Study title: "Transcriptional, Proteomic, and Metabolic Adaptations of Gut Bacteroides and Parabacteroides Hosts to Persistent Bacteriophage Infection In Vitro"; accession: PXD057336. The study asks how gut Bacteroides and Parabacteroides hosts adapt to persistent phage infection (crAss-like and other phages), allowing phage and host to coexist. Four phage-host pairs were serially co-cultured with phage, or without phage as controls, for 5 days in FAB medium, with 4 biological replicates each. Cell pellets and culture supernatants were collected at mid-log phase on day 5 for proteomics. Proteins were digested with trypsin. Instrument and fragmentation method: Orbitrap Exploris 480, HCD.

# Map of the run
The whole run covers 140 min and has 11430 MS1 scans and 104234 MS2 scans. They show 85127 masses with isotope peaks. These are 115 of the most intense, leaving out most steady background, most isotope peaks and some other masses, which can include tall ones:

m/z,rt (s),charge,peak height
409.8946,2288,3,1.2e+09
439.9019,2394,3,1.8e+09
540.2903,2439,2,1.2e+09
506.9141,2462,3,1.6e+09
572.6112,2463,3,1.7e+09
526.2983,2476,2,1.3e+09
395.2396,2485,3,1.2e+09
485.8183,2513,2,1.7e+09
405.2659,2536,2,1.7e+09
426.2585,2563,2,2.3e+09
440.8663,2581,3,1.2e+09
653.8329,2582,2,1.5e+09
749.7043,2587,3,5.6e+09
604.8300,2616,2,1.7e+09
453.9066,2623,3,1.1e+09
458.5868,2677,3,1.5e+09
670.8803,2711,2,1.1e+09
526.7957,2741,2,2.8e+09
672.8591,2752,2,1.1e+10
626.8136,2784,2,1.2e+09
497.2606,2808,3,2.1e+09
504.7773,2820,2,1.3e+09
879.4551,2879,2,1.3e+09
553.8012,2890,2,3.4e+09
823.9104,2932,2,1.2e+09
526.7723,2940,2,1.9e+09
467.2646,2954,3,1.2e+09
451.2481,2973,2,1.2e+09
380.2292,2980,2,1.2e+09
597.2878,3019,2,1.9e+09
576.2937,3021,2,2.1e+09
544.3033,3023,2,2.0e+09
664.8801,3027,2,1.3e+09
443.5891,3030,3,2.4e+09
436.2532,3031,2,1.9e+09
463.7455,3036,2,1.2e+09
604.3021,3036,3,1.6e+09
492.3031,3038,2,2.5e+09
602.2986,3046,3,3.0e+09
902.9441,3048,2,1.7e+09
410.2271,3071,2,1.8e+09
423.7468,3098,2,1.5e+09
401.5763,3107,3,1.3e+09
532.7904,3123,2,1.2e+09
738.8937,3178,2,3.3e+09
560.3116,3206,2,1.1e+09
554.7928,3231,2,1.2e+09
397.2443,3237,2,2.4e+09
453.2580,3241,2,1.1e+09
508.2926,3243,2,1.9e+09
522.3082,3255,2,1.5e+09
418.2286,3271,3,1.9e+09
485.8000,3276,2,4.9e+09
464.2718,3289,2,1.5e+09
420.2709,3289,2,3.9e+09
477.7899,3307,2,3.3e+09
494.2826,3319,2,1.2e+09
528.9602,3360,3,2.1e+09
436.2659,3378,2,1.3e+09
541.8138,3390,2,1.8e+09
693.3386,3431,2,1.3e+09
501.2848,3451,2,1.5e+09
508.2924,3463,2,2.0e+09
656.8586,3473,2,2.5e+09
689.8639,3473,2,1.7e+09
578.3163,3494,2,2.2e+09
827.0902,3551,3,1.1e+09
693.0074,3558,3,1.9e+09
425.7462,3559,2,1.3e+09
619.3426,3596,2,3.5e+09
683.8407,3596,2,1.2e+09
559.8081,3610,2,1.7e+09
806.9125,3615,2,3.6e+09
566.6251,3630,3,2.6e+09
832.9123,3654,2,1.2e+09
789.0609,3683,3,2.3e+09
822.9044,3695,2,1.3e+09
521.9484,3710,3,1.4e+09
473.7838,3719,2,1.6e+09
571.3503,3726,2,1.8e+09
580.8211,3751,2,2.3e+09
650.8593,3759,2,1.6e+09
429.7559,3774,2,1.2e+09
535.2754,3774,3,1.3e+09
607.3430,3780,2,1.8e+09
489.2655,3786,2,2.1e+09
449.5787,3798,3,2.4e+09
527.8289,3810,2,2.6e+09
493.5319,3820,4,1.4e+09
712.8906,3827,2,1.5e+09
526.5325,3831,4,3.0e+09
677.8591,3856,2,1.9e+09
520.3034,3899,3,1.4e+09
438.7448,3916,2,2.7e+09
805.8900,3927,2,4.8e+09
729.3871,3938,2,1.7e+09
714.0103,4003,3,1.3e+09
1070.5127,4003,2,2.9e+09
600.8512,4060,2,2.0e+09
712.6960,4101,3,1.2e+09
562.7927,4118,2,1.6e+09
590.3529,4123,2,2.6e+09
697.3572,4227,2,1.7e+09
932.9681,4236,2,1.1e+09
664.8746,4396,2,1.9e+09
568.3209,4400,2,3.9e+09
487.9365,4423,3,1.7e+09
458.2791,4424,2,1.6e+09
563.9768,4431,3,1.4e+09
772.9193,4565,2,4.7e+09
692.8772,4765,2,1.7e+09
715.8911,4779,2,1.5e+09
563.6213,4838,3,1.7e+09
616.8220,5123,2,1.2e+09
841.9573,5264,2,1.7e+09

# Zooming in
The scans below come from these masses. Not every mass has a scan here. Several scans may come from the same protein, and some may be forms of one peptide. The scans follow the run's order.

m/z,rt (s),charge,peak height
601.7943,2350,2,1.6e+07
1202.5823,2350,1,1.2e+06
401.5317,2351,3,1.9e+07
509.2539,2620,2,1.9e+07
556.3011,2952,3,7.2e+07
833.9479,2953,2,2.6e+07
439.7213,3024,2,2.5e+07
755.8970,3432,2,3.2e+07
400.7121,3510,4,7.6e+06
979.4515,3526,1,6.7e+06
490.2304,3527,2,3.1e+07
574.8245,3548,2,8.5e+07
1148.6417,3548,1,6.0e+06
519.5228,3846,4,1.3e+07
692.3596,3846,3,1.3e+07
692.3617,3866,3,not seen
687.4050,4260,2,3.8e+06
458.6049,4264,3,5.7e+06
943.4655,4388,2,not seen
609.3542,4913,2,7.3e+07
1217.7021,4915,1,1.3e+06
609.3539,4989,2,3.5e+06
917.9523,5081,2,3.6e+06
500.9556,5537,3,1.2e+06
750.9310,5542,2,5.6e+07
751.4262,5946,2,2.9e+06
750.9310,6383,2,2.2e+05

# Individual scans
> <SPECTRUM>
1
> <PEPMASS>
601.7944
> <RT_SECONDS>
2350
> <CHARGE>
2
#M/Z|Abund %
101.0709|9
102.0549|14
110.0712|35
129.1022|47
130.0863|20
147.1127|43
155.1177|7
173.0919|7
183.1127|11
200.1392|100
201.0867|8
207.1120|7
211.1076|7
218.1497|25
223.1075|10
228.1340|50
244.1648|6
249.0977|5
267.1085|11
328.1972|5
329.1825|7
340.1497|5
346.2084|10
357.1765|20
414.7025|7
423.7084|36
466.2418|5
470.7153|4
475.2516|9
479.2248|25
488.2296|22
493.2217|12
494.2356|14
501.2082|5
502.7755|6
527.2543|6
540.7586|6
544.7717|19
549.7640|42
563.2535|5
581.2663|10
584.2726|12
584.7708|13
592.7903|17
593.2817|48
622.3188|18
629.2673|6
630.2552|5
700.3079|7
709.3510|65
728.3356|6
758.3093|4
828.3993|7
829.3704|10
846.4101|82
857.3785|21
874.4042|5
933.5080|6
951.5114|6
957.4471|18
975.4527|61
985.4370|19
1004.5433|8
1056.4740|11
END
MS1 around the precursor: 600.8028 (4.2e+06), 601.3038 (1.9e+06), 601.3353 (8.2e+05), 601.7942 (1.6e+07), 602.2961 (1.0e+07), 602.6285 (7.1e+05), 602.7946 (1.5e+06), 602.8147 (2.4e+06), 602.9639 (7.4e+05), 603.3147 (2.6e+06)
Peptide matches:
- NLEHSFEQAK: 99%
Protein: Cell division protein FtsA (ftsA, A0A3E4KPU9, Bacteroides intestinalis)
Marked peaks:
mz,ion
147.1127,y1
218.1497,y2
346.2084,y3
475.2516,y4
622.3188,y5
709.3510,y6
846.4101,y7
423.7084,y7++
975.4527,y8
488.2296,y8++
544.7717,y9++
228.1340,b2
357.1765,b3
494.2356,b4
581.2663,b5
728.3356,b6
857.3785,b7
985.4370,b8
493.2217,b8++
1056.4740,b9
129.1022,y1-H2O
130.0863,y1-NH3
328.1972,y3-H2O
828.3993,y7-H2O
414.7025,y7-H2O++
957.4471,y8-H2O
479.2248,y8-H2O++
211.1076,b2-NH3
340.1497,b3-NH3
563.2535,b5-H2O
200.1392,a2
329.1825,a3
466.2418,a4
592.7903,precursor-H2O++
593.2817,precursor-NH3++
249.0977,int. EH-H2O
267.1085,int. EH
501.2082,int. EHSF
101.0709,Imm-Q
102.0549,Imm-E
110.0712,Imm-H

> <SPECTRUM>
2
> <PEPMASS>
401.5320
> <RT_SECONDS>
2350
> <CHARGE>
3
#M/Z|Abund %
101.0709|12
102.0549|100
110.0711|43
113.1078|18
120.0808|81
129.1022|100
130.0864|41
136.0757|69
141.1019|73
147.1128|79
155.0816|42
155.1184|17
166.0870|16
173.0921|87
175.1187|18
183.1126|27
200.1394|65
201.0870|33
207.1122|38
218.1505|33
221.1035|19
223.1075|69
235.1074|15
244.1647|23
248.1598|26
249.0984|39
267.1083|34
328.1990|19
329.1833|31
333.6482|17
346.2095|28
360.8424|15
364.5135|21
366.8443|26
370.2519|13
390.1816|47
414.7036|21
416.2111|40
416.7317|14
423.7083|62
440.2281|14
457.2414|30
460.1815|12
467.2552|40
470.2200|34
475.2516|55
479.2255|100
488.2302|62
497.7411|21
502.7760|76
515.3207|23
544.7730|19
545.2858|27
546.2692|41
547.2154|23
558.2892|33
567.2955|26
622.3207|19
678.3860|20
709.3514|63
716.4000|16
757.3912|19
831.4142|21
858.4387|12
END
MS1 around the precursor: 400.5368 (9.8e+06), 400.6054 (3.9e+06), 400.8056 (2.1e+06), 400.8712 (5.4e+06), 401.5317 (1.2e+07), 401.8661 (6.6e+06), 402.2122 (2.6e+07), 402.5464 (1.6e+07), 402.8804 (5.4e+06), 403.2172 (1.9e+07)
Same neutral mass as scan 1, in a different charge state and at about the same time. The peaks in common include scan 1's y2, y3, y4, y5, y6, y7++, y8++ and y9++.
Peptide matches:
- NLEHSFEQAK: 99%
Protein: Cell division protein FtsA (ftsA, A0A3E4KPU9, Bacteroides intestinalis)
Marked peaks:
mz,ion
147.1128,y1
218.1505,y2
346.2095,y3
475.2516,y4
622.3207,y5
709.3514,y6
423.7083,y7++
488.2302,y8++
544.7730,y9++
129.1022,y1-H2O
130.0864,y1-NH3
328.1990,y3-H2O
457.2414,y4-H2O
414.7036,y7-H2O++
479.2255,y8-H2O++
200.1394,a2
329.1833,a3
101.0709,Imm-Q
102.0549,Imm-E
110.0711,Imm-H
120.0808,Imm-F

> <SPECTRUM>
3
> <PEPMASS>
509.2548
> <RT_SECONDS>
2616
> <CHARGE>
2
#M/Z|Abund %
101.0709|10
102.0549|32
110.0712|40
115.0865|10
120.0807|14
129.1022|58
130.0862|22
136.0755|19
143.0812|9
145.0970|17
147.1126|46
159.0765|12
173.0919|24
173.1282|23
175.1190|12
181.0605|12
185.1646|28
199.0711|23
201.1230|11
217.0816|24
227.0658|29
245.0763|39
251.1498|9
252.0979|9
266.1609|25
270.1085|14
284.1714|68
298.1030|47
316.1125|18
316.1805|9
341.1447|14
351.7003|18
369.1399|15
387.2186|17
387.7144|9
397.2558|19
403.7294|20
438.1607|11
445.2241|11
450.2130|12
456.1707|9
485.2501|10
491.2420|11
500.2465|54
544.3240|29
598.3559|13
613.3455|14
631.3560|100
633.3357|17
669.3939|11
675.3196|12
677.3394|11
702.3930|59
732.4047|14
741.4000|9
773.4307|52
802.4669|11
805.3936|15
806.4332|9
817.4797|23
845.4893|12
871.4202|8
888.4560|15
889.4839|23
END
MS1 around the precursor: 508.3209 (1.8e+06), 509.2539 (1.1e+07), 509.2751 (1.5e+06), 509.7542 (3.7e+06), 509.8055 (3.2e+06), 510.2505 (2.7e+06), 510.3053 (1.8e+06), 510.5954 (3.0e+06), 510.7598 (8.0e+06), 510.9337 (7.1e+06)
Peptide matches:
- EDAASFIHK: 99%
Protein: Cell division protein FtsA (ftsA, A0A3E4KPU9, Bacteroides intestinalis)
Marked peaks:
mz,ion
147.1126,y1
284.1714,y2
397.2558,y3
544.3240,y4
631.3560,y5
316.1805,y5++
702.3930,y6
351.7003,y6++
773.4307,y7
387.2186,y7++
888.4560,y8
245.0763,b2
316.1125,b3
129.1022,y1-H2O
130.0862,y1-NH3
266.1609,y2-H2O
613.3455,y5-H2O
227.0658,b2-H2O
298.1030,b3-H2O
369.1399,b4-H2O
456.1707,b5-H2O
102.0549,a1
217.0816,a2
500.2465,precursor-H2O++
115.0865,int. AA-CO
143.0812,int. AA
159.0765,int. AS
251.1498,int. IH
485.2501,int. SFIH
110.0712,Imm-H
120.0807,Imm-F

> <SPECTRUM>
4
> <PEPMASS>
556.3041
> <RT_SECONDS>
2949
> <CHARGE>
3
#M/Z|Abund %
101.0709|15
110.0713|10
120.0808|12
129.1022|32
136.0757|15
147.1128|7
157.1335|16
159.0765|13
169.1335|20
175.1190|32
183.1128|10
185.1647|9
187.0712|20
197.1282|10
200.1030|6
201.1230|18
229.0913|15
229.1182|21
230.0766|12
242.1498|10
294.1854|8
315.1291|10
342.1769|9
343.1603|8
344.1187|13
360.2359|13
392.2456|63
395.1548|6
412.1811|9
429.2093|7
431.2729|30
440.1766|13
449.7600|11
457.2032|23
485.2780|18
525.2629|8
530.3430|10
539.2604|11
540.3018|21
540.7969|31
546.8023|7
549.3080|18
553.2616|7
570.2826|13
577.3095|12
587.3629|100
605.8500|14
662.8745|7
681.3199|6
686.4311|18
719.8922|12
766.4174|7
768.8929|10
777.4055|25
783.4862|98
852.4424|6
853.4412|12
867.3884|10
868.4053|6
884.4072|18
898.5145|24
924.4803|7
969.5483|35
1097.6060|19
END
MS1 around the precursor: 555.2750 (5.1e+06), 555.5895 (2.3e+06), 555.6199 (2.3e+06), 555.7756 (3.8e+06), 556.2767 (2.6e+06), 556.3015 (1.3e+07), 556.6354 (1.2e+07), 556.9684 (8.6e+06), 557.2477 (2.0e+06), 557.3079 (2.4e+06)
Peptide matches:
- IDNNLQADPVGVAGKR: 90%
Protein: Cell division protein FtsA (ftsA, A0A3E4KPU9, Bacteroides intestinalis)
Marked peaks:
mz,ion
175.1190,y1
360.2359,y3
431.2729,y4
530.3430,y5
587.3629,y6
294.1854,y6++
686.4311,y7
783.4862,y8
392.2456,y8++
898.5145,y9
449.7600,y9++
969.5483,y10
485.2780,y10++
1097.6060,y11
549.3080,y11++
605.8500,y12++
662.8745,y13++
719.8922,y14++
777.4055,y15++
229.1182,b2
343.1603,b3
457.2032,b4
570.2826,b5
884.4072,b8
540.3018,y11-H2O++
540.7969,y11-NH3++
768.8929,y15-NH3++
440.1766,b4-NH3
553.2616,b5-NH3
681.3199,b6-NH3
867.3884,b8-NH3
201.1230,a2
429.2093,a4
159.0765,int. AD-CO
169.1335,int. PV-CO
187.0712,int. AD
197.1282,int. PV
200.1030,int. QA
229.0913,int. NN
230.0766,int. DN
242.1498,int. LQ
315.1291,int. QAD
342.1769,int. NNL
344.1187,int. DNN
412.1811,int. QADP
101.0709,Imm-Q

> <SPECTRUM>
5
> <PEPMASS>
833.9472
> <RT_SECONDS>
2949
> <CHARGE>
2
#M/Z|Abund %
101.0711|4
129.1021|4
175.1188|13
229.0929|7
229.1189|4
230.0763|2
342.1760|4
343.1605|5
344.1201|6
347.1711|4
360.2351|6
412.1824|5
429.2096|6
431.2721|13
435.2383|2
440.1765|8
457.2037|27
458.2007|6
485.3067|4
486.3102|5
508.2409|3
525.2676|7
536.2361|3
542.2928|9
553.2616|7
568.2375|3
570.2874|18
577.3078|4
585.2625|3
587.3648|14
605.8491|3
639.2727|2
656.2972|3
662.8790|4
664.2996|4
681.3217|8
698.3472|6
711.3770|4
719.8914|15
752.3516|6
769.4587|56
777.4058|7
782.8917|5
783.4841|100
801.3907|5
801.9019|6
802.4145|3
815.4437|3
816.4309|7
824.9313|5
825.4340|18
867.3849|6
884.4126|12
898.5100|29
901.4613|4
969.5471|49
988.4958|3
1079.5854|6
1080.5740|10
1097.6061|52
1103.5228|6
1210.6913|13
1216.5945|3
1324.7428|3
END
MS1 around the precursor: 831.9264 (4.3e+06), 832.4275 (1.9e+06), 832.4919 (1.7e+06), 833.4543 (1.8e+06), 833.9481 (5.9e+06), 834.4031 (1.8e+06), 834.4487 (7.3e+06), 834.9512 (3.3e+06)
Same neutral mass as scan 4, in a different charge state and at about the same time. The peaks in common include that scan's y6, y8, y9, y10, y11, y12++, y14++ and y15++.
Peptide matches:
- IDNNLQADPVGVAGKR: 99%
Protein: Cell division protein FtsA (ftsA, A0A3E4KPU9, Bacteroides intestinalis)
Marked peaks:
mz,ion
175.1188,y1
360.2351,y3
431.2721,y4
587.3648,y6
783.4841,y8
898.5100,y9
969.5471,y10
1097.6061,y11
1210.6913,y12
605.8491,y12++
1324.7428,y13
719.8914,y14++
777.4058,y15++
229.1189,b2
343.1605,b3
457.2037,b4
570.2874,b5
698.3472,b6
884.4126,b8
1080.5740,y11-NH3
711.3770,y14-NH3++
440.1765,b4-NH3
553.2616,b5-NH3
681.3217,b6-NH3
752.3516,b7-NH3
867.3849,b8-NH3
429.2096,a4
542.2928,a5
825.4340,precursor-NH3++
229.0929,int. NN
230.0763,int. DN
342.1760,int. NNL
344.1201,int. DNN
412.1824,int. QADP
101.0711,Imm-Q

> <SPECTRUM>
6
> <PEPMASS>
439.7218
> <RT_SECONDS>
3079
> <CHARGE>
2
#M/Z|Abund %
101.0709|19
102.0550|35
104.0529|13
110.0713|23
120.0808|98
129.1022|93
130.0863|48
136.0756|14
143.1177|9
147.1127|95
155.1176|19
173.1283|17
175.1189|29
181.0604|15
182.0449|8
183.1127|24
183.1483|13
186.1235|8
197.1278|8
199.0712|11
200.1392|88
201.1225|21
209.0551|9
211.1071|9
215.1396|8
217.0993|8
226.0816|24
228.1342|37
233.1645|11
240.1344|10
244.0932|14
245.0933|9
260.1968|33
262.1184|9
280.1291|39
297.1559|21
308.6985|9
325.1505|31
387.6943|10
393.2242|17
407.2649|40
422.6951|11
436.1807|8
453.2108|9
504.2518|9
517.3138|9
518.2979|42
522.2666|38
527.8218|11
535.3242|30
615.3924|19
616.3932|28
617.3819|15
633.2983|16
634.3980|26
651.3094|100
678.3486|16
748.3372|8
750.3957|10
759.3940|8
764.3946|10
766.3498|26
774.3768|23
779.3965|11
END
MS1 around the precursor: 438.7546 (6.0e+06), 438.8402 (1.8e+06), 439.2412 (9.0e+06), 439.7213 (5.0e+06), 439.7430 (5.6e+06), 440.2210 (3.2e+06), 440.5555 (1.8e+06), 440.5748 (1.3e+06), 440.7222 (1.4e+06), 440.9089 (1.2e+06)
Peptide matches:
- NLEEAFR: 99%
Protein: Cell division protein FtsA (ftsA, A0A3E4KPU9, Bacteroides intestinalis)
Marked peaks:
mz,ion
175.1189,y1
393.2242,y3
522.2666,y4
651.3094,y5
764.3946,y6
228.1342,b2
504.2518,y4-H2O
633.2983,y5-H2O
211.1071,b2-NH3
200.1392,a2
102.0550,Imm-E
120.0808,Imm-F

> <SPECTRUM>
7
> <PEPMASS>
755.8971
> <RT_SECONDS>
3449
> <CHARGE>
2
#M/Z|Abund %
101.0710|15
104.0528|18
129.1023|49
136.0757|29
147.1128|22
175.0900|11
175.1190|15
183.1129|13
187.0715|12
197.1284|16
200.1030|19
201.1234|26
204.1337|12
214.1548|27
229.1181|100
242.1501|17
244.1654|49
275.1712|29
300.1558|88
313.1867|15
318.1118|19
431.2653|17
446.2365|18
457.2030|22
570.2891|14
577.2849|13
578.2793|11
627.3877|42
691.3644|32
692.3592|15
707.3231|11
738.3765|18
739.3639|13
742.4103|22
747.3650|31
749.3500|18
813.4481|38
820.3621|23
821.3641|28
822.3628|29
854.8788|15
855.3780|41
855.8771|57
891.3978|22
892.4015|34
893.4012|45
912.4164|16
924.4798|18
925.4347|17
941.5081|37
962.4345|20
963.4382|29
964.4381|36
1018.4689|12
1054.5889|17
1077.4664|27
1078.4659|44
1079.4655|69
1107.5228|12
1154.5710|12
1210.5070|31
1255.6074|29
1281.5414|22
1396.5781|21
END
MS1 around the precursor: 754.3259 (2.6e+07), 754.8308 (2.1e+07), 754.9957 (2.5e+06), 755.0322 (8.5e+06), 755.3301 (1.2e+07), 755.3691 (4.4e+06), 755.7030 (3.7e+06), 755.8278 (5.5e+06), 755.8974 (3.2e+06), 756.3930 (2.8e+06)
Relative to scan 5, the neutral mass is about 156.10 Da lighter. Recurring here: that scan's b2, b4 and b5. Shifted by that mass: that scan's y3 to 204.1337 (y2 here), y4 to 275.1712 (y3 here), y6 to 431.2653 (y5 here), y8 to 627.3877 (y7 here), y9 to 742.4103 (y8 here).
Peptide matches:
- IDNNLQADPVGVAGK: 99%
Protein: Cell division protein FtsA (ftsA, A0A3E4KPU9, Bacteroides intestinalis)
Marked peaks:
mz,ion
147.1128,y1
204.1337,y2
275.1712,y3
431.2653,y5
627.3877,y7
742.4103,y8
813.4481,y9
941.5081,y10
1054.5889,y11
229.1181,b2
457.2030,b4
570.2891,b5
129.1023,y1-H2O
924.4798,y10-NH3
964.4381,b9-NH3
201.1234,a2
313.1867,int. LQA
101.0710,Imm-Q
Probably mixed in: IDAMDAANEMNNAK, charge 2, m/z 754.33; its peaks: b3 300.1558, y4 446.2365, y7 820.3621, y8 891.3978, y9 962.4345, y10 1077.4664

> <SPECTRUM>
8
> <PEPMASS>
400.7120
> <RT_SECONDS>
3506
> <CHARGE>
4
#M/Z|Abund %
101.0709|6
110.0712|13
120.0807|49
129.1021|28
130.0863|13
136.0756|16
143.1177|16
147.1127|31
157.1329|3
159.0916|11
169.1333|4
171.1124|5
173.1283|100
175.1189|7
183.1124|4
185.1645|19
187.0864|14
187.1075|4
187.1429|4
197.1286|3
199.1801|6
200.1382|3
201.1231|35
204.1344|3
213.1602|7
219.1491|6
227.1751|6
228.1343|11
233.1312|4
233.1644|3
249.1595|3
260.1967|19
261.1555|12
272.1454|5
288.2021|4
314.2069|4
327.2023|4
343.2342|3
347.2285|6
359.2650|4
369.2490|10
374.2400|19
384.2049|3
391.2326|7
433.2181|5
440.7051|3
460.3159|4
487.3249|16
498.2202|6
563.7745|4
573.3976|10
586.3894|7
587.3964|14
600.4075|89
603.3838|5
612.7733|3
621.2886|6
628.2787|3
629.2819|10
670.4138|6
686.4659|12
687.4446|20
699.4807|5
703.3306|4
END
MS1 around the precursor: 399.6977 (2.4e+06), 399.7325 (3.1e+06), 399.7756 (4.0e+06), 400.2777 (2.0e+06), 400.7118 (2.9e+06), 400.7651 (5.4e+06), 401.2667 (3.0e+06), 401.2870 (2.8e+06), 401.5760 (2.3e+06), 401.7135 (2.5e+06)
Peptide matches:
- FVHSSIHGFNDVLK: 90%
Protein: Cell division protein FtsA (ftsA, A0A3E4KPU9, Bacteroides intestinalis)
Marked peaks:
mz,ion
147.1127,y1
260.1967,y2
359.2650,y3
384.2049,b3
433.2181,b8++
563.7745,b10++
621.2886,b11++
129.1021,y1-H2O
130.0863,y1-NH3
612.7733,b11-NH3++
219.1491,a2
110.0712,Imm-H
120.0807,Imm-F

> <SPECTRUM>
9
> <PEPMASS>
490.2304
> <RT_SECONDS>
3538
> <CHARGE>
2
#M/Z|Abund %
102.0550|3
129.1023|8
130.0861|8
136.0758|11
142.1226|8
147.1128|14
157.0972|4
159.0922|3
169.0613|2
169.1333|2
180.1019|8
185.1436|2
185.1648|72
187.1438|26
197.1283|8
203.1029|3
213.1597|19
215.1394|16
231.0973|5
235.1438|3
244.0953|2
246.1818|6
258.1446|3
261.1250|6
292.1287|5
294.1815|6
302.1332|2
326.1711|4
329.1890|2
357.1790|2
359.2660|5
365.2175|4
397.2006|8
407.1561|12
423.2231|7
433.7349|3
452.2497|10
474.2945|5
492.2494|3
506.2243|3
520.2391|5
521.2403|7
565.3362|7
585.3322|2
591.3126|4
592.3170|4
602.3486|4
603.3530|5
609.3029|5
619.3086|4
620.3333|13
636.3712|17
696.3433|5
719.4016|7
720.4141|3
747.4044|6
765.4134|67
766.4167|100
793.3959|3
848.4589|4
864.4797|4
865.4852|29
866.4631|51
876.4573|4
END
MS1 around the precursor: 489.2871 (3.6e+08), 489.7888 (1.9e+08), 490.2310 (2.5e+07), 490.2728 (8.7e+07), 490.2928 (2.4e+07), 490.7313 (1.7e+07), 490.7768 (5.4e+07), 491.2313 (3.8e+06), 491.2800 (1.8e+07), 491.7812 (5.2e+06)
Peptide matches:
- EGPSWFEK: 90%
Protein: Cell division protein FtsA (ftsA, A0A3E4KPU9, Bacteroides intestinalis)
Marked peaks:
mz,ion
147.1128,y1
423.2231,y3
609.3029,y4
696.3433,y5
793.3959,y6
397.2006,y6++
129.1023,y1-H2O
130.0861,y1-NH3
258.1446,y2-H2O
169.0613,b2-H2O
102.0550,a1
159.0922,Imm-W
Probably mixed in: ITEALSAFK, charge 2, m/z 490.27; its peaks: b2 215.1394, y2 294.1815, y3 365.2175, y4 452.2497, y5 565.3362, y6 636.3712, y7 765.4134, y8 866.4631

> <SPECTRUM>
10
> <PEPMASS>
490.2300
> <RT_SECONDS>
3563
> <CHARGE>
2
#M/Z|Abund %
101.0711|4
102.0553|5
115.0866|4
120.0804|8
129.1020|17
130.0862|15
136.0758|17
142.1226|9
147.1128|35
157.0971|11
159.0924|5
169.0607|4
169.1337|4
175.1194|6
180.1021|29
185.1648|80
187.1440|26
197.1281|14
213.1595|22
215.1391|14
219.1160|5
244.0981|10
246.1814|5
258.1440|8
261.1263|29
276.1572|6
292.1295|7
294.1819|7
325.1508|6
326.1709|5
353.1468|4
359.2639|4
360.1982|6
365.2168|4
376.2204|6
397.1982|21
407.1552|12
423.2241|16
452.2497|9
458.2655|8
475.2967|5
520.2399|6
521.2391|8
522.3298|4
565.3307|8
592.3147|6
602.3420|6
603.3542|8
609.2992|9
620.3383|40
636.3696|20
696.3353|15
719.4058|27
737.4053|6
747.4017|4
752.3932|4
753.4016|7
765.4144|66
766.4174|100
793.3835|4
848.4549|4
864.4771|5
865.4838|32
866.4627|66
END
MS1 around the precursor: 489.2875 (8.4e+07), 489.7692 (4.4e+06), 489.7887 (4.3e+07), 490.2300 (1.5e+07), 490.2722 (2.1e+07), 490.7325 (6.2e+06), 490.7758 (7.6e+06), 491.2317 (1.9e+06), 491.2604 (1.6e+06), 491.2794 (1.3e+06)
The same precursor as scan 9 and at about the same time. Recurring here: scan 9's y1, y3, y4, y5, y6 and y6++.
Peptide matches:
- EGPSWFEK: 99%
Protein: Cell division protein FtsA (ftsA, A0A3E4KPU9, Bacteroides intestinalis)
Marked peaks:
mz,ion
147.1128,y1
276.1572,y2
423.2241,y3
609.2992,y4
696.3353,y5
793.3835,y6
397.1982,y6++
129.1020,y1-H2O
130.0862,y1-NH3
258.1440,y2-H2O
169.0607,b2-H2O
353.1468,b4-H2O
102.0553,a1
120.0804,Imm-F
159.0924,Imm-W
Probably mixed in: ITEALSAFK, charge 2, m/z 490.27; its peaks: b2 215.1391, y2 294.1819, y3 365.2168, y4 452.2497, y5 565.3307, y6 636.3696, y7 765.4144, y8 866.4627

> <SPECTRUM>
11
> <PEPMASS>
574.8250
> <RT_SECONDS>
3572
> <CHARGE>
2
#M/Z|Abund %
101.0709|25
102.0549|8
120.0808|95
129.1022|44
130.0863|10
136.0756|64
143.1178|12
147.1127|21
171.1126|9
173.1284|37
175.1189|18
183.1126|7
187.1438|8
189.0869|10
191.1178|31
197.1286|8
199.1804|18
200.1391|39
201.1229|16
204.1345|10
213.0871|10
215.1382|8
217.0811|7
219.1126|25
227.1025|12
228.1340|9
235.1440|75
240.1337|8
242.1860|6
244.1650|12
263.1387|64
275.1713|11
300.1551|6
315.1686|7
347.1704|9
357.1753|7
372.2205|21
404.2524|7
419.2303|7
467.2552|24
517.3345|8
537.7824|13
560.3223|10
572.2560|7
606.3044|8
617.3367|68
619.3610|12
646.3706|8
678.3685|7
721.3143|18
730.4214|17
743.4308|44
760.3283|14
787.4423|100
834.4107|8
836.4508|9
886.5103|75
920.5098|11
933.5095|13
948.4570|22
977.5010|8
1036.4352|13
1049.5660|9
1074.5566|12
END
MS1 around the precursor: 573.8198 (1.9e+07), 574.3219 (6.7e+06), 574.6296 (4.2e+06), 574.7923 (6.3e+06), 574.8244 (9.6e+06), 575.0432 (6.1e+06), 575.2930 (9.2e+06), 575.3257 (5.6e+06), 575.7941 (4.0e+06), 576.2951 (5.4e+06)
Peptide matches:
- VYVGIGGQSLR: 99%
Protein: Cell division protein FtsA (ftsA, A0A3E4KPU9, Bacteroides intestinalis)
Marked peaks:
mz,ion
175.1189,y1
617.3367,y6
730.4214,y7
787.4423,y8
886.5103,y9
1049.5660,y10
263.1387,b2
419.2303,b4
235.1440,a2
228.1340,int. GIG
101.0709,Imm-Q
136.0756,Imm-Y

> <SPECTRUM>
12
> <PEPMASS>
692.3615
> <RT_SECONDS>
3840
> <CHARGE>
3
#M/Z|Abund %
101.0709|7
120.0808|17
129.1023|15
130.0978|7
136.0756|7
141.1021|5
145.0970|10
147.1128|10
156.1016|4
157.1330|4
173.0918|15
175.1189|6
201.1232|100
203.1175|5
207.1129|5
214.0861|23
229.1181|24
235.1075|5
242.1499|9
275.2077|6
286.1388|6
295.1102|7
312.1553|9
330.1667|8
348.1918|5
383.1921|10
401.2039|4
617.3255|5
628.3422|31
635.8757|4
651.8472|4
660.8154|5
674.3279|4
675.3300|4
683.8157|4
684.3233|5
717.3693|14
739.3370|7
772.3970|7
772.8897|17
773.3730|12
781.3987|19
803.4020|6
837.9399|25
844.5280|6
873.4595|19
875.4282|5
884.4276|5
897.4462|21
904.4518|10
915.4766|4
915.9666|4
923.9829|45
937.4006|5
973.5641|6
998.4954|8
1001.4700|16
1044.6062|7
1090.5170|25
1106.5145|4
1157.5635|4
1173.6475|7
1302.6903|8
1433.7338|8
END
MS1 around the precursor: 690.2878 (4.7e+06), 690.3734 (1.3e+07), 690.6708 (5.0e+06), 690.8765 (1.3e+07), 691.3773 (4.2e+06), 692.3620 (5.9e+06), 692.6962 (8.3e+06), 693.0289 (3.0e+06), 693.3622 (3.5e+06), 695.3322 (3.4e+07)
Peptide matches:
- DITALQMEEAEAEQLKKK: 99%
Protein: Cell division protein FtsA (ftsA, A0A3E4KPU9, Bacteroides intestinalis)
Marked peaks:
mz,ion
147.1128,y1
275.2077,y2
844.5280,y7
973.5641,y8
1044.6062,y9
1173.6475,y10
1302.6903,y11
651.8472,y11++
1433.7338,y12
717.3693,y12++
781.3987,y13++
837.9399,y14++
873.4595,y15++
923.9829,y16++
229.1181,b2
330.1667,b3
401.2039,b4
129.1023,y1-H2O
772.3970,y13-H2O++
772.8897,y13-NH3++
915.4766,y16-NH3++
312.1553,b3-H2O
383.1921,b4-H2O
201.1232,a2
145.0970,int. TA-CO
173.0918,int. TA
242.1499,int. LQ
101.0709,Imm-Q
Probably mixed in: FM[Oxidation]GETWDQVQK, charge 2, m/z 692.81; its peaks: b2 295.1102, y5 617.3255, y6 803.4020, y7 904.4518, y9 1090.5170

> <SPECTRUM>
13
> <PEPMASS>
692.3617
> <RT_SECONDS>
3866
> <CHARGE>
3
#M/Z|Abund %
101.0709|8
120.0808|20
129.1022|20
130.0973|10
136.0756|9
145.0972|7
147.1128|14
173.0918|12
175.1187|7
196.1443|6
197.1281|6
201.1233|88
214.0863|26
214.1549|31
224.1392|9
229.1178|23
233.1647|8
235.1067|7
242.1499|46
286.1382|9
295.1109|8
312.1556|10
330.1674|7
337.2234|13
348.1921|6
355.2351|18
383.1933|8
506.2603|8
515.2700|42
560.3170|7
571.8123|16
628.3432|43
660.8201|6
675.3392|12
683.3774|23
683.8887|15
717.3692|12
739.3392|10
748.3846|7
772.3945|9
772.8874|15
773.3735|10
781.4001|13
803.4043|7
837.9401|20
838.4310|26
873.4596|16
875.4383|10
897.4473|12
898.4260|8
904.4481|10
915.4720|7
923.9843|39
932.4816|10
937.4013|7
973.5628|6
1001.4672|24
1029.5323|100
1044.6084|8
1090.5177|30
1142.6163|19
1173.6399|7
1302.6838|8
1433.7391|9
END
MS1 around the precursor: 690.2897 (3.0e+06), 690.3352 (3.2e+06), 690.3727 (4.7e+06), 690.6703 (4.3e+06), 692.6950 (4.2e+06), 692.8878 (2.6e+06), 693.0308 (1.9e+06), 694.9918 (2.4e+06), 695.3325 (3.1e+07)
The same precursor as scan 12 and at about the same time. Recurring here: scan 12's y10, y11, y12, y12++, y13++, y14++, y15++ and y16++.
Peptide matches:
- DITALQMEEAEAEQLKKK: 99%
Protein: Cell division protein FtsA (ftsA, A0A3E4KPU9, Bacteroides intestinalis)
Marked peaks:
mz,ion
147.1128,y1
973.5628,y8
1044.6084,y9
1173.6399,y10
1302.6838,y11
1433.7391,y12
717.3692,y12++
781.4001,y13++
837.9401,y14++
873.4596,y15++
923.9843,y16++
229.1178,b2
330.1674,b3
773.3735,b7
129.1022,y1-H2O
772.3945,y13-H2O++
772.8874,y13-NH3++
915.4720,y16-NH3++
312.1556,b3-H2O
383.1933,b4-H2O
201.1233,a2
101.0709,Imm-Q
Probably mixed in: QILPGTVDNASLR, charge 2, m/z 692.39; its peaks: y1 175.1187, b2 242.1499, b3 355.2351, y5 560.3170, y6 675.3392, y9 932.4816, y10 1029.5323, y11 1142.6163

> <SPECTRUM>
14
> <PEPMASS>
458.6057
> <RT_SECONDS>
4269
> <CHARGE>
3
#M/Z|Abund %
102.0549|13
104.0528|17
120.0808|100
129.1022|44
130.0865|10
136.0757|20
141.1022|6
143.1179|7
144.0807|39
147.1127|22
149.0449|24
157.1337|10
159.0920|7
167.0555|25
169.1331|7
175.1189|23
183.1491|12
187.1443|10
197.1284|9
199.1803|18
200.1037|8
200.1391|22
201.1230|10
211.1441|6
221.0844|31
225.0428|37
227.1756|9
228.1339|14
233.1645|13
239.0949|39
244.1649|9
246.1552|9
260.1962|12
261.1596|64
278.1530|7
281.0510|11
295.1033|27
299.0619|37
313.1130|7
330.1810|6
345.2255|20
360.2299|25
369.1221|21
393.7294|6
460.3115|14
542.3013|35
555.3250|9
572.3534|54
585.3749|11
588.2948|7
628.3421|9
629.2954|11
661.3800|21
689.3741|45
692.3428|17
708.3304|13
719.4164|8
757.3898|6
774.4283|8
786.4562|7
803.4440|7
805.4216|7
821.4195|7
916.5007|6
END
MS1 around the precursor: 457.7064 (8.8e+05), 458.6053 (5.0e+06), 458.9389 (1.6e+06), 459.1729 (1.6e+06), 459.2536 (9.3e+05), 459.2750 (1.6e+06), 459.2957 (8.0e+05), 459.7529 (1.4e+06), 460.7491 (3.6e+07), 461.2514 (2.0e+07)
Peptide matches:
- RITGNFLNIVAR: 99%
Protein: Cell division protein FtsA (ftsA, A0A3E4KPU9, Bacteroides intestinalis)
Marked peaks:
mz,ion
175.1189,y1
246.1552,y2
345.2255,y3
572.3534,y5
542.3013,b5
689.3741,b6
916.5007,b8
555.3250,y5-NH3
661.3800,a6
120.0808,Imm-F

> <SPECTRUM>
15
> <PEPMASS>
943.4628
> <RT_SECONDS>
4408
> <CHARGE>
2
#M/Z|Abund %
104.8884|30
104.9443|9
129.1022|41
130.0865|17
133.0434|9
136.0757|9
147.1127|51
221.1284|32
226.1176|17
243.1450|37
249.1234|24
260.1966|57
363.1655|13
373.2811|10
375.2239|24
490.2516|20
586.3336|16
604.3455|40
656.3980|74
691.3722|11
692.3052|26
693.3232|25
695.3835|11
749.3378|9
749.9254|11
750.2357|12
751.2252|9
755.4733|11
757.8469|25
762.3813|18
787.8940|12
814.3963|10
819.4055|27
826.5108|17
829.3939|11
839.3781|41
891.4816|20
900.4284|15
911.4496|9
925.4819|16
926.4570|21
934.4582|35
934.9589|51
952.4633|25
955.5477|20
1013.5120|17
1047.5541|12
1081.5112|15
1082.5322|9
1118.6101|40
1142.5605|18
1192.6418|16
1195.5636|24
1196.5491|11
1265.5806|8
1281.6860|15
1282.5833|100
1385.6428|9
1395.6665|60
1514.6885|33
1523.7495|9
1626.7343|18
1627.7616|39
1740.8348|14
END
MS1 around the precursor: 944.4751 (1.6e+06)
Peptide matches:
- TFNKISNEIFSDDDLK: 50%
- TFNKLSNEIFSDDDLK: 50%
These differ only by I and L, which have the same mass.
Protein: Cell division protein FtsA (ftsA, A0A3E4KPU9, Bacteroides intestinalis)
Marked peaks, assuming the first:
mz,ion
147.1127,y1
260.1966,y2
375.2239,y3
490.2516,y4
692.3052,y6
839.3781,y7
952.4633,y8
1081.5112,y9
1195.5636,y10
1282.5833,y11
1395.6665,y12
1523.7495,y13
762.3813,y13++
819.4055,y14++
249.1234,b2
363.1655,b3
604.3455,b5
691.3722,b6
934.4582,b8
1047.5541,b9
1626.7343,b14
129.1022,y1-H2O
130.0865,y1-NH3
586.3336,b5-H2O
221.1284,a2
934.9589,precursor-NH3++
243.1450,int. NK

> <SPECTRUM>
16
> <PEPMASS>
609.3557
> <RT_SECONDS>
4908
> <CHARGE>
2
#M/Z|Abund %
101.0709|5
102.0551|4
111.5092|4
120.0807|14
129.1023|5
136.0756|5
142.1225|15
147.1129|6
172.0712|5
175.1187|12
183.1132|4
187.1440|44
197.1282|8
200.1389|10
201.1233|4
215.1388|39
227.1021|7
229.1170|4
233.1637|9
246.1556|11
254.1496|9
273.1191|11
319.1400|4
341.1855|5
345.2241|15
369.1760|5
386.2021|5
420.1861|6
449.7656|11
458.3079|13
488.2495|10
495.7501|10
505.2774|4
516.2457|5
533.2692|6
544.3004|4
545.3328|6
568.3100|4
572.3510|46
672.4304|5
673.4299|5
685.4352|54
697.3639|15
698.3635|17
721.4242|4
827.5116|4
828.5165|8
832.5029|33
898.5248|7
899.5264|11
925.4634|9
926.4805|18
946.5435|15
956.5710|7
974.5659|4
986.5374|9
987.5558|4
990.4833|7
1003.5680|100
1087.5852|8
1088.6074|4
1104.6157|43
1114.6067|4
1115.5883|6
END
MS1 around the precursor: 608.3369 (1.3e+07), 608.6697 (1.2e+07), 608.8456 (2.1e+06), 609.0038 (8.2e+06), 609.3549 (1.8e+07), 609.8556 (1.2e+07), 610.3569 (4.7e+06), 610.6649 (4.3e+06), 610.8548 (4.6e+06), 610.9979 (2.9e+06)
Relative to scan 14, the neutral mass is about 156.10 Da lighter. The peaks in common include scan 14's y1, y2, y3 and y5. Moved by the same mass: scan 14's b5 to 386.2021 (b4 here), b6 to 533.2692 (b5 here).
Peptide matches:
- ITGNFLNIVAR: 99%
Protein: Cell division protein FtsA (ftsA, A0A3E4KPU9, Bacteroides intestinalis)
Marked peaks:
mz,ion
175.1187,y1
246.1556,y2
345.2241,y3
458.3079,y4
572.3510,y5
685.4352,y6
832.5029,y7
946.5435,y8
1003.5680,y9
1104.6157,y10
215.1388,b2
386.2021,b4
533.2692,b5
986.5374,y9-NH3
1087.5852,y10-NH3
544.3004,y10-NH3++
197.1282,b2-H2O
254.1496,b3-H2O
369.1760,b4-NH3
516.2457,b5-NH3
187.1440,a2
505.2774,a5
172.0712,int. GN
273.1191,int. TGN
319.1400,int. GNF
420.1861,int. TGNF
120.0807,Imm-F

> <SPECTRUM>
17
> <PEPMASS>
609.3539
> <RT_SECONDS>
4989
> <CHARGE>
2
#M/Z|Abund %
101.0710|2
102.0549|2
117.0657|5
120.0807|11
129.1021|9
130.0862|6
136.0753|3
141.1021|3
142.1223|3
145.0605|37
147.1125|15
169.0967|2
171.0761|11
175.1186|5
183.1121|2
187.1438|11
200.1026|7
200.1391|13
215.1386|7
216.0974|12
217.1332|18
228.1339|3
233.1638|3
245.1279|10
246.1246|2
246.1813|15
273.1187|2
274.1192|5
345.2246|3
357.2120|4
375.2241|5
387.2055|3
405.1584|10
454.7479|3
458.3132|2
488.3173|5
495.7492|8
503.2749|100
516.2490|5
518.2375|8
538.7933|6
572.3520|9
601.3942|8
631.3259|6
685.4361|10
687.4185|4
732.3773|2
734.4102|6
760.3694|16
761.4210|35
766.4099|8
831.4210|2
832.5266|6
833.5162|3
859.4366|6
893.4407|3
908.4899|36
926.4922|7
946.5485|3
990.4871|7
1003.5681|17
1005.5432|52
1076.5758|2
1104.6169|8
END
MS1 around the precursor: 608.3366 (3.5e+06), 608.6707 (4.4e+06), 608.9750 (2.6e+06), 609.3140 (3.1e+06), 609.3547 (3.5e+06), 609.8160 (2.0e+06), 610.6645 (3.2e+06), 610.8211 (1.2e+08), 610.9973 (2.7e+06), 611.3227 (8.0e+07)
Same precursor as scan 16. The peaks in common include scan 16's y1, y3, y4, y5, y6, y8, y9 and y10.
Peptide matches:
- ITGNFLNIVAR: 90%
Protein: Cell division protein FtsA (ftsA, A0A3E4KPU9, Bacteroides intestinalis)
Marked peaks:
mz,ion
175.1186,y1
345.2246,y3
458.3132,y4
572.3520,y5
685.4361,y6
946.5485,y8
1003.5681,y9
1104.6169,y10
215.1386,b2
516.2490,b5-NH3
187.1438,a2
120.0807,Imm-F

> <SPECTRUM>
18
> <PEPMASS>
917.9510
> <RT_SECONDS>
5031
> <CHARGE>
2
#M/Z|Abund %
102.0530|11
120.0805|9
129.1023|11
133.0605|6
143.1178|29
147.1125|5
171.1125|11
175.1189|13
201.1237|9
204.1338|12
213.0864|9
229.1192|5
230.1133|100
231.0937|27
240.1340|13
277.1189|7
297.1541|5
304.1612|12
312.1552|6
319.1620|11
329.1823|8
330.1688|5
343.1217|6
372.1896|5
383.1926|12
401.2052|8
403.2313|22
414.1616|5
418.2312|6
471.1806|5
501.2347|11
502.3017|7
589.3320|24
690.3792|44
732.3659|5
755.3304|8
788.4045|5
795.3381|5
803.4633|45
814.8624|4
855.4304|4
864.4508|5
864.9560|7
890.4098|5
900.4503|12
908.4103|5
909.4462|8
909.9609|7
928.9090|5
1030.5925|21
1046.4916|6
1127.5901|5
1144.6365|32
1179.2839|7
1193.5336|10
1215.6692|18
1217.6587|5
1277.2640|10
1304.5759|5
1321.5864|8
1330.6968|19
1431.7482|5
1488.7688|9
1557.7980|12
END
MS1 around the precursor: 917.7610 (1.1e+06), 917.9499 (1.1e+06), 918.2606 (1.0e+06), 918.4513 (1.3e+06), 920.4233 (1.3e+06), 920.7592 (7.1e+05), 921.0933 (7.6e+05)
Relative to scan 12, the neutral mass is about 240.18 Da lighter. Shared peaks include scan 12's b2, b3, b4 and y1. Moved by the same mass: that scan's y12 to 1193.5336 (y10 here).
Peptide matches:
- DITALQM[Oxidation]EEAEAEQLK: 90%
Protein: Cell division protein FtsA (ftsA, A0A3E4KPU9, Bacteroides intestinalis)
Marked peaks:
mz,ion
147.1125,y1
788.4045,y7
1046.4916,y9
1193.5336,y10
1321.5864,y11
229.1192,b2
330.1688,b3
401.2052,b4
129.1023,y1-H2O
1304.5759,y11-NH3
312.1552,b3-H2O
383.1926,b4-H2O
201.1237,a2

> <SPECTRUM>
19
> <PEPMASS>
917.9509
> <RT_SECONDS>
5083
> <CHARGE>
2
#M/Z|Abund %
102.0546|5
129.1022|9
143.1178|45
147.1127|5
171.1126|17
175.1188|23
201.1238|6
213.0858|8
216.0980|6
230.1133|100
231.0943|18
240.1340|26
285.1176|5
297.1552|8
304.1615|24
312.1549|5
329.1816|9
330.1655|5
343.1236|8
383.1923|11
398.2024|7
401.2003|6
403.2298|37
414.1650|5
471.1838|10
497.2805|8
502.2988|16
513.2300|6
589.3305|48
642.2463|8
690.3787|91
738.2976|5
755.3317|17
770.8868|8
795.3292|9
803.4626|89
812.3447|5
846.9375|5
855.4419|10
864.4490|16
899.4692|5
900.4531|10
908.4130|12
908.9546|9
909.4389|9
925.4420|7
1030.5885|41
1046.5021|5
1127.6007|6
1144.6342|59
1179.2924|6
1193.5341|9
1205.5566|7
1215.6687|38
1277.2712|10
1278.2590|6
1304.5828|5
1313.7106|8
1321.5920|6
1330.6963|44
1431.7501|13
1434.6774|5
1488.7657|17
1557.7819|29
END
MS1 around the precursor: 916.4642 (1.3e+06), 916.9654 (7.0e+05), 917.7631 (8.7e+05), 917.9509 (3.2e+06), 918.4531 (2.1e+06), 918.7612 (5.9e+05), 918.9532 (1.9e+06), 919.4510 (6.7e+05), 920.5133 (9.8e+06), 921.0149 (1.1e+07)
The same precursor as scan 18. Shared peaks include scan 18's b3, b4, y1, y9, y10 and y11.
Peptide matches:
- DITALQM[Oxidation]EEAEAEQLK: 75%
Protein: Cell division protein FtsA (ftsA, A0A3E4KPU9, Bacteroides intestinalis), if the peptide is right
Marked peaks:
mz,ion
147.1127,y1
1046.5021,y9
1193.5341,y10
1321.5920,y11
1434.6774,y12
330.1655,b3
401.2003,b4
129.1022,y1-H2O
312.1549,b3-H2O
383.1923,b4-H2O
201.1238,a2
102.0546,Imm-E

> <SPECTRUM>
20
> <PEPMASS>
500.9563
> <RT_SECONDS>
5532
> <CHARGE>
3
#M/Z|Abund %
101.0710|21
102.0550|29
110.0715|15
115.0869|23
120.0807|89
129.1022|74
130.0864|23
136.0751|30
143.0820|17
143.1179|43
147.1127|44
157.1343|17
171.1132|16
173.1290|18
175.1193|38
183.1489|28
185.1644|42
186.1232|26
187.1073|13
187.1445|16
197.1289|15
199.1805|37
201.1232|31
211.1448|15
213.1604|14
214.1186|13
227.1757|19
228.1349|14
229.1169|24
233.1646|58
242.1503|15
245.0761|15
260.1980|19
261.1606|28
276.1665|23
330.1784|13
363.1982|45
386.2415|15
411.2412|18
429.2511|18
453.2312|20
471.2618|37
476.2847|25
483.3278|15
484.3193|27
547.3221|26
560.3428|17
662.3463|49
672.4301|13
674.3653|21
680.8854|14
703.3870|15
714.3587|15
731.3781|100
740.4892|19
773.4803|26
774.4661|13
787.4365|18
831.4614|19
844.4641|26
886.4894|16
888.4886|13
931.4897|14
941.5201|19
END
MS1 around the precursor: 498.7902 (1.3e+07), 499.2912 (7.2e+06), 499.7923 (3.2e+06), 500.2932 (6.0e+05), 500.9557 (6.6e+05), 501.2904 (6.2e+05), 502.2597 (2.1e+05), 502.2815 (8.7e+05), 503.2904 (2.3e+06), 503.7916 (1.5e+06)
Peptide matches:
- FLSVLPLGGNNITR: 99%
Protein: Cell division protein FtsA (ftsA, A0A3E4KPU9, Bacteroides intestinalis)
Marked peaks:
mz,ion
175.1193,y1
276.1665,y2
674.3653,y6
731.3781,y7
844.4641,y8
941.5201,y9
471.2618,y9++
261.1606,b2
560.3428,b5
186.1232,y3-H2O++
714.3587,y7-NH3
330.1784,b3-H2O
429.2511,b4-H2O
233.1646,a2
228.1349,int. LGG
120.0807,Imm-F

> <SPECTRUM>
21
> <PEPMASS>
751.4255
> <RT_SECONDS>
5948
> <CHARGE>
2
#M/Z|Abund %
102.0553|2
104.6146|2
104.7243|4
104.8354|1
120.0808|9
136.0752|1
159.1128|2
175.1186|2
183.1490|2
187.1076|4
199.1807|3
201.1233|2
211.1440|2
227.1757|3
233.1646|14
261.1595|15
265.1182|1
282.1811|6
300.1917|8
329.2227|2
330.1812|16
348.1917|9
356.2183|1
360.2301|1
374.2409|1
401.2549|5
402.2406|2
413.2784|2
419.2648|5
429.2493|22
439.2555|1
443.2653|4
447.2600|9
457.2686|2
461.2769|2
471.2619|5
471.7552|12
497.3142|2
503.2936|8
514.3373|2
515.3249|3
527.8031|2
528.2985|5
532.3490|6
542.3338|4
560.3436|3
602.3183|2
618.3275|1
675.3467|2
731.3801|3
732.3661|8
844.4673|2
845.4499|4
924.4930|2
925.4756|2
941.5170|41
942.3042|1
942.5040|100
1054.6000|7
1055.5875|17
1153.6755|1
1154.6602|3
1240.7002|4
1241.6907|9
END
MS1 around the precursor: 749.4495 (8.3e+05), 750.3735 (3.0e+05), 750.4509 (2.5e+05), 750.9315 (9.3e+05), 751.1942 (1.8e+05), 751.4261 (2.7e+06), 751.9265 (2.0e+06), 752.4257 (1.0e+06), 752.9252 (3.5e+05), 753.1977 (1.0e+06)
Relative to scan 20, the neutral mass is about 0.99 Da heavier. Recurring here: that scan's b2, b5 and y1. Shifted by that mass, divided by the ion's charge: scan 20's y6 to 675.3467, y7 to 732.3661, y8 to 845.4499, y9 to 942.5040, y9++ to 471.7552.
Peptide matches:
- FLSVLPLGGN[Deamidated]NITR: 95%
Protein: Cell division protein FtsA (ftsA, A0A3E4KPU9, Bacteroides intestinalis)
Marked peaks:
mz,ion
175.1186,y1
503.2936,y4
618.3275,y5
675.3467,y6
732.3661,y7
845.4499,y8
942.5040,y9
471.7552,y9++
1055.5875,y10
528.2985,y10++
1154.6602,y11
1241.6907,y12
261.1595,b2
348.1917,b3
447.2600,b4
560.3436,b5
924.4930,y9-H2O
925.4756,y9-NH3
330.1812,b3-H2O
429.2493,b4-H2O
542.3338,b5-H2O
233.1646,a2
419.2648,a4
532.3490,a5
159.1128,int. SV-CO
183.1490,int. LP-CO
187.1076,int. SV
201.1233,int. LS
211.1440,int. LP
282.1811,int. LSV-H2O
300.1917,int. LSV
413.2784,int. LSVL
120.0808,Imm-F

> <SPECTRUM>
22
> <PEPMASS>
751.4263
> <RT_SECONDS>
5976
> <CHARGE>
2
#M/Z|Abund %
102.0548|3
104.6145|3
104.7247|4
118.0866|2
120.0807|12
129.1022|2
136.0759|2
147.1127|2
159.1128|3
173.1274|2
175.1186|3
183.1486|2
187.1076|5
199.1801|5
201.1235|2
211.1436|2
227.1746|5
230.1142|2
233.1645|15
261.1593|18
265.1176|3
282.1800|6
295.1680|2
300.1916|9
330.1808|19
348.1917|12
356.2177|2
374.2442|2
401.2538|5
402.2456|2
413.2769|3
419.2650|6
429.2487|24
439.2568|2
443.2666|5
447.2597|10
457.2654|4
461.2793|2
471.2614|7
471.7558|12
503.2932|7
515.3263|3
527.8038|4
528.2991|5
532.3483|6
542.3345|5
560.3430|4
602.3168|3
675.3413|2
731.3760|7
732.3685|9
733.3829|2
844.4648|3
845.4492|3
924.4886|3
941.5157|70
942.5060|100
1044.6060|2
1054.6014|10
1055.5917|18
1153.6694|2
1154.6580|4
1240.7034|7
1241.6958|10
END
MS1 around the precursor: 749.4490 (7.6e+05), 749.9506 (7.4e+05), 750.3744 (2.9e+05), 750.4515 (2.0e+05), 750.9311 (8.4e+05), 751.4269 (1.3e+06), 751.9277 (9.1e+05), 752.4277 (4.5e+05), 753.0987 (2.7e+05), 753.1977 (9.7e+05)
The same precursor as scan 21 and at about the same time. Recurring here: scan 21's y7, y8, y9, y9++, y10, y10++, y11 and y12.
Peptide matches:
- FLSVLPLGGN[Deamidated]NITR: 90%
Protein: Cell division protein FtsA (ftsA, A0A3E4KPU9, Bacteroides intestinalis)
Marked peaks:
mz,ion
175.1186,y1
503.2932,y4
675.3413,y6
732.3685,y7
845.4492,y8
942.5060,y9
471.7558,y9++
1055.5917,y10
528.2991,y10++
1154.6580,y11
1241.6958,y12
261.1593,b2
348.1917,b3
447.2597,b4
560.3430,b5
924.4886,y9-H2O
330.1808,b3-H2O
429.2487,b4-H2O
542.3345,b5-H2O
233.1645,a2
419.2650,a4
532.3483,a5
159.1128,int. SV-CO
173.1274,int. LS-CO
183.1486,int. LP-CO
187.1076,int. SV
201.1235,int. LS
211.1436,int. LP
282.1800,int. LSV-H2O
300.1916,int. LSV
413.2769,int. LSVL
120.0807,Imm-F

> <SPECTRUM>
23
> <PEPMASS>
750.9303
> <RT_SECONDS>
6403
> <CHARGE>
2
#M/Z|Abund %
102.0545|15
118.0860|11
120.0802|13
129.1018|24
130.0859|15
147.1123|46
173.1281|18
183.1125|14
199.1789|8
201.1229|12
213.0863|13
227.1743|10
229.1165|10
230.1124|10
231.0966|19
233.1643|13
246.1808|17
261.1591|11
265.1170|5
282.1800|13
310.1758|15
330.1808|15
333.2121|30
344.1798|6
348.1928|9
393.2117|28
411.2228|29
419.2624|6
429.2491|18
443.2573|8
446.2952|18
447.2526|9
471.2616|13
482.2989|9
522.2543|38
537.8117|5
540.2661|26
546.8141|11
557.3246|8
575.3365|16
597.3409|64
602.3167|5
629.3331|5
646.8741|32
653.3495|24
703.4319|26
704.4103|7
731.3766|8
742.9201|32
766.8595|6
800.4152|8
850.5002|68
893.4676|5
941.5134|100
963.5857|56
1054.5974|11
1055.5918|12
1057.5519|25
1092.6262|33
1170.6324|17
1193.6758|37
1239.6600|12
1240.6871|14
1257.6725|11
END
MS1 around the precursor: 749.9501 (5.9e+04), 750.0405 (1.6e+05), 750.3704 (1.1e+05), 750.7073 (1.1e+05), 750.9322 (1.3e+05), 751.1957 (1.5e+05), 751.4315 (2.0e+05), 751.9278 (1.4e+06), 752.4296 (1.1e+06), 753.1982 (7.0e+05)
The same neutral mass as scan 20, in a different charge state, but 15 min later. Recurring here: that scan's b2, y7, y9 and y9++.
Peptide matches:
- FLSVLPLGGNNITR: 90%
Protein: Cell division protein FtsA (ftsA, A0A3E4KPU9, Bacteroides intestinalis)
Marked peaks:
mz,ion
731.3766,y7
941.5134,y9
471.2616,y9++
1054.5974,y10
1240.6871,y12
261.1591,b2
348.1928,b3
447.2526,b4
330.1808,b3-H2O
429.2491,b4-H2O
233.1643,a2
419.2624,a4
120.0802,Imm-F
1055.5918,y10 iso1

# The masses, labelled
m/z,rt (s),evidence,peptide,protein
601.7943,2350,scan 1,NLEHSFEQAK,ftsA
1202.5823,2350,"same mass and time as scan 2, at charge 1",NLEHSFEQAK,ftsA
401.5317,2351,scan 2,NLEHSFEQAK,ftsA
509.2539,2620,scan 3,EDAASFIHK,ftsA
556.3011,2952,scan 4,IDNNLQADPVGVAGKR,ftsA
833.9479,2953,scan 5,IDNNLQADPVGVAGKR,ftsA
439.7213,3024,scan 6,NLEEAFR,ftsA
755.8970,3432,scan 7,IDNNLQADPVGVAGK,ftsA
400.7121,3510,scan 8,FVHSSIHGFNDVLK,ftsA
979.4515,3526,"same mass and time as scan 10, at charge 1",EGPSWFEK,ftsA
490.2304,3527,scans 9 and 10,EGPSWFEK,ftsA
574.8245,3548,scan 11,VYVGIGGQSLR,ftsA
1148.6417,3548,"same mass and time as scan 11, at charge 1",VYVGIGGQSLR,ftsA
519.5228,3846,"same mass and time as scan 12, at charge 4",DITALQMEEAEAEQLKKK,ftsA
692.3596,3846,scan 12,DITALQMEEAEAEQLKKK,ftsA
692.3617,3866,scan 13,DITALQMEEAEAEQLKKK,ftsA
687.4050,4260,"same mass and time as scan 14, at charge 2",RITGNFLNIVAR,ftsA
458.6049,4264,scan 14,RITGNFLNIVAR,ftsA
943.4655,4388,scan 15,TFNKISNEIFSDDDLK (I or L uncertain),ftsA
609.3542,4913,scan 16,ITGNFLNIVAR,ftsA
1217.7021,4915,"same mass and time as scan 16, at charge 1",ITGNFLNIVAR,ftsA
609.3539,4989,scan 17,ITGNFLNIVAR,ftsA
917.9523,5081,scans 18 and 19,DITALQM[Oxidation]EEAEAEQLK,ftsA
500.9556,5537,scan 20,FLSVLPLGGNNITR,ftsA
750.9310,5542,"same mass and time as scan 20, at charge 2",FLSVLPLGGNNITR,ftsA
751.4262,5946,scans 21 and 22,FLSVLPLGGN[Deamidated]NITR,ftsA
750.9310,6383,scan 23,FLSVLPLGGNNITR,ftsA

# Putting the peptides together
- Scans 1, 2, 3, 4, 5, 6, 7, 8, 9, 10, 11, 12, 13, 14, 15, 16, 17, 18, 20, 21, 22 and 23: 14 peptides of Cell division protein FtsA (ftsA, A0A3E4KPU9, Bacteroides intestinalis). These scans cover residues 38-46, 77-87, 135-161, 167-176, 225-256, 329-335, 348-361 and 451-474 of its 474 residues. Scan 19 may belong here too.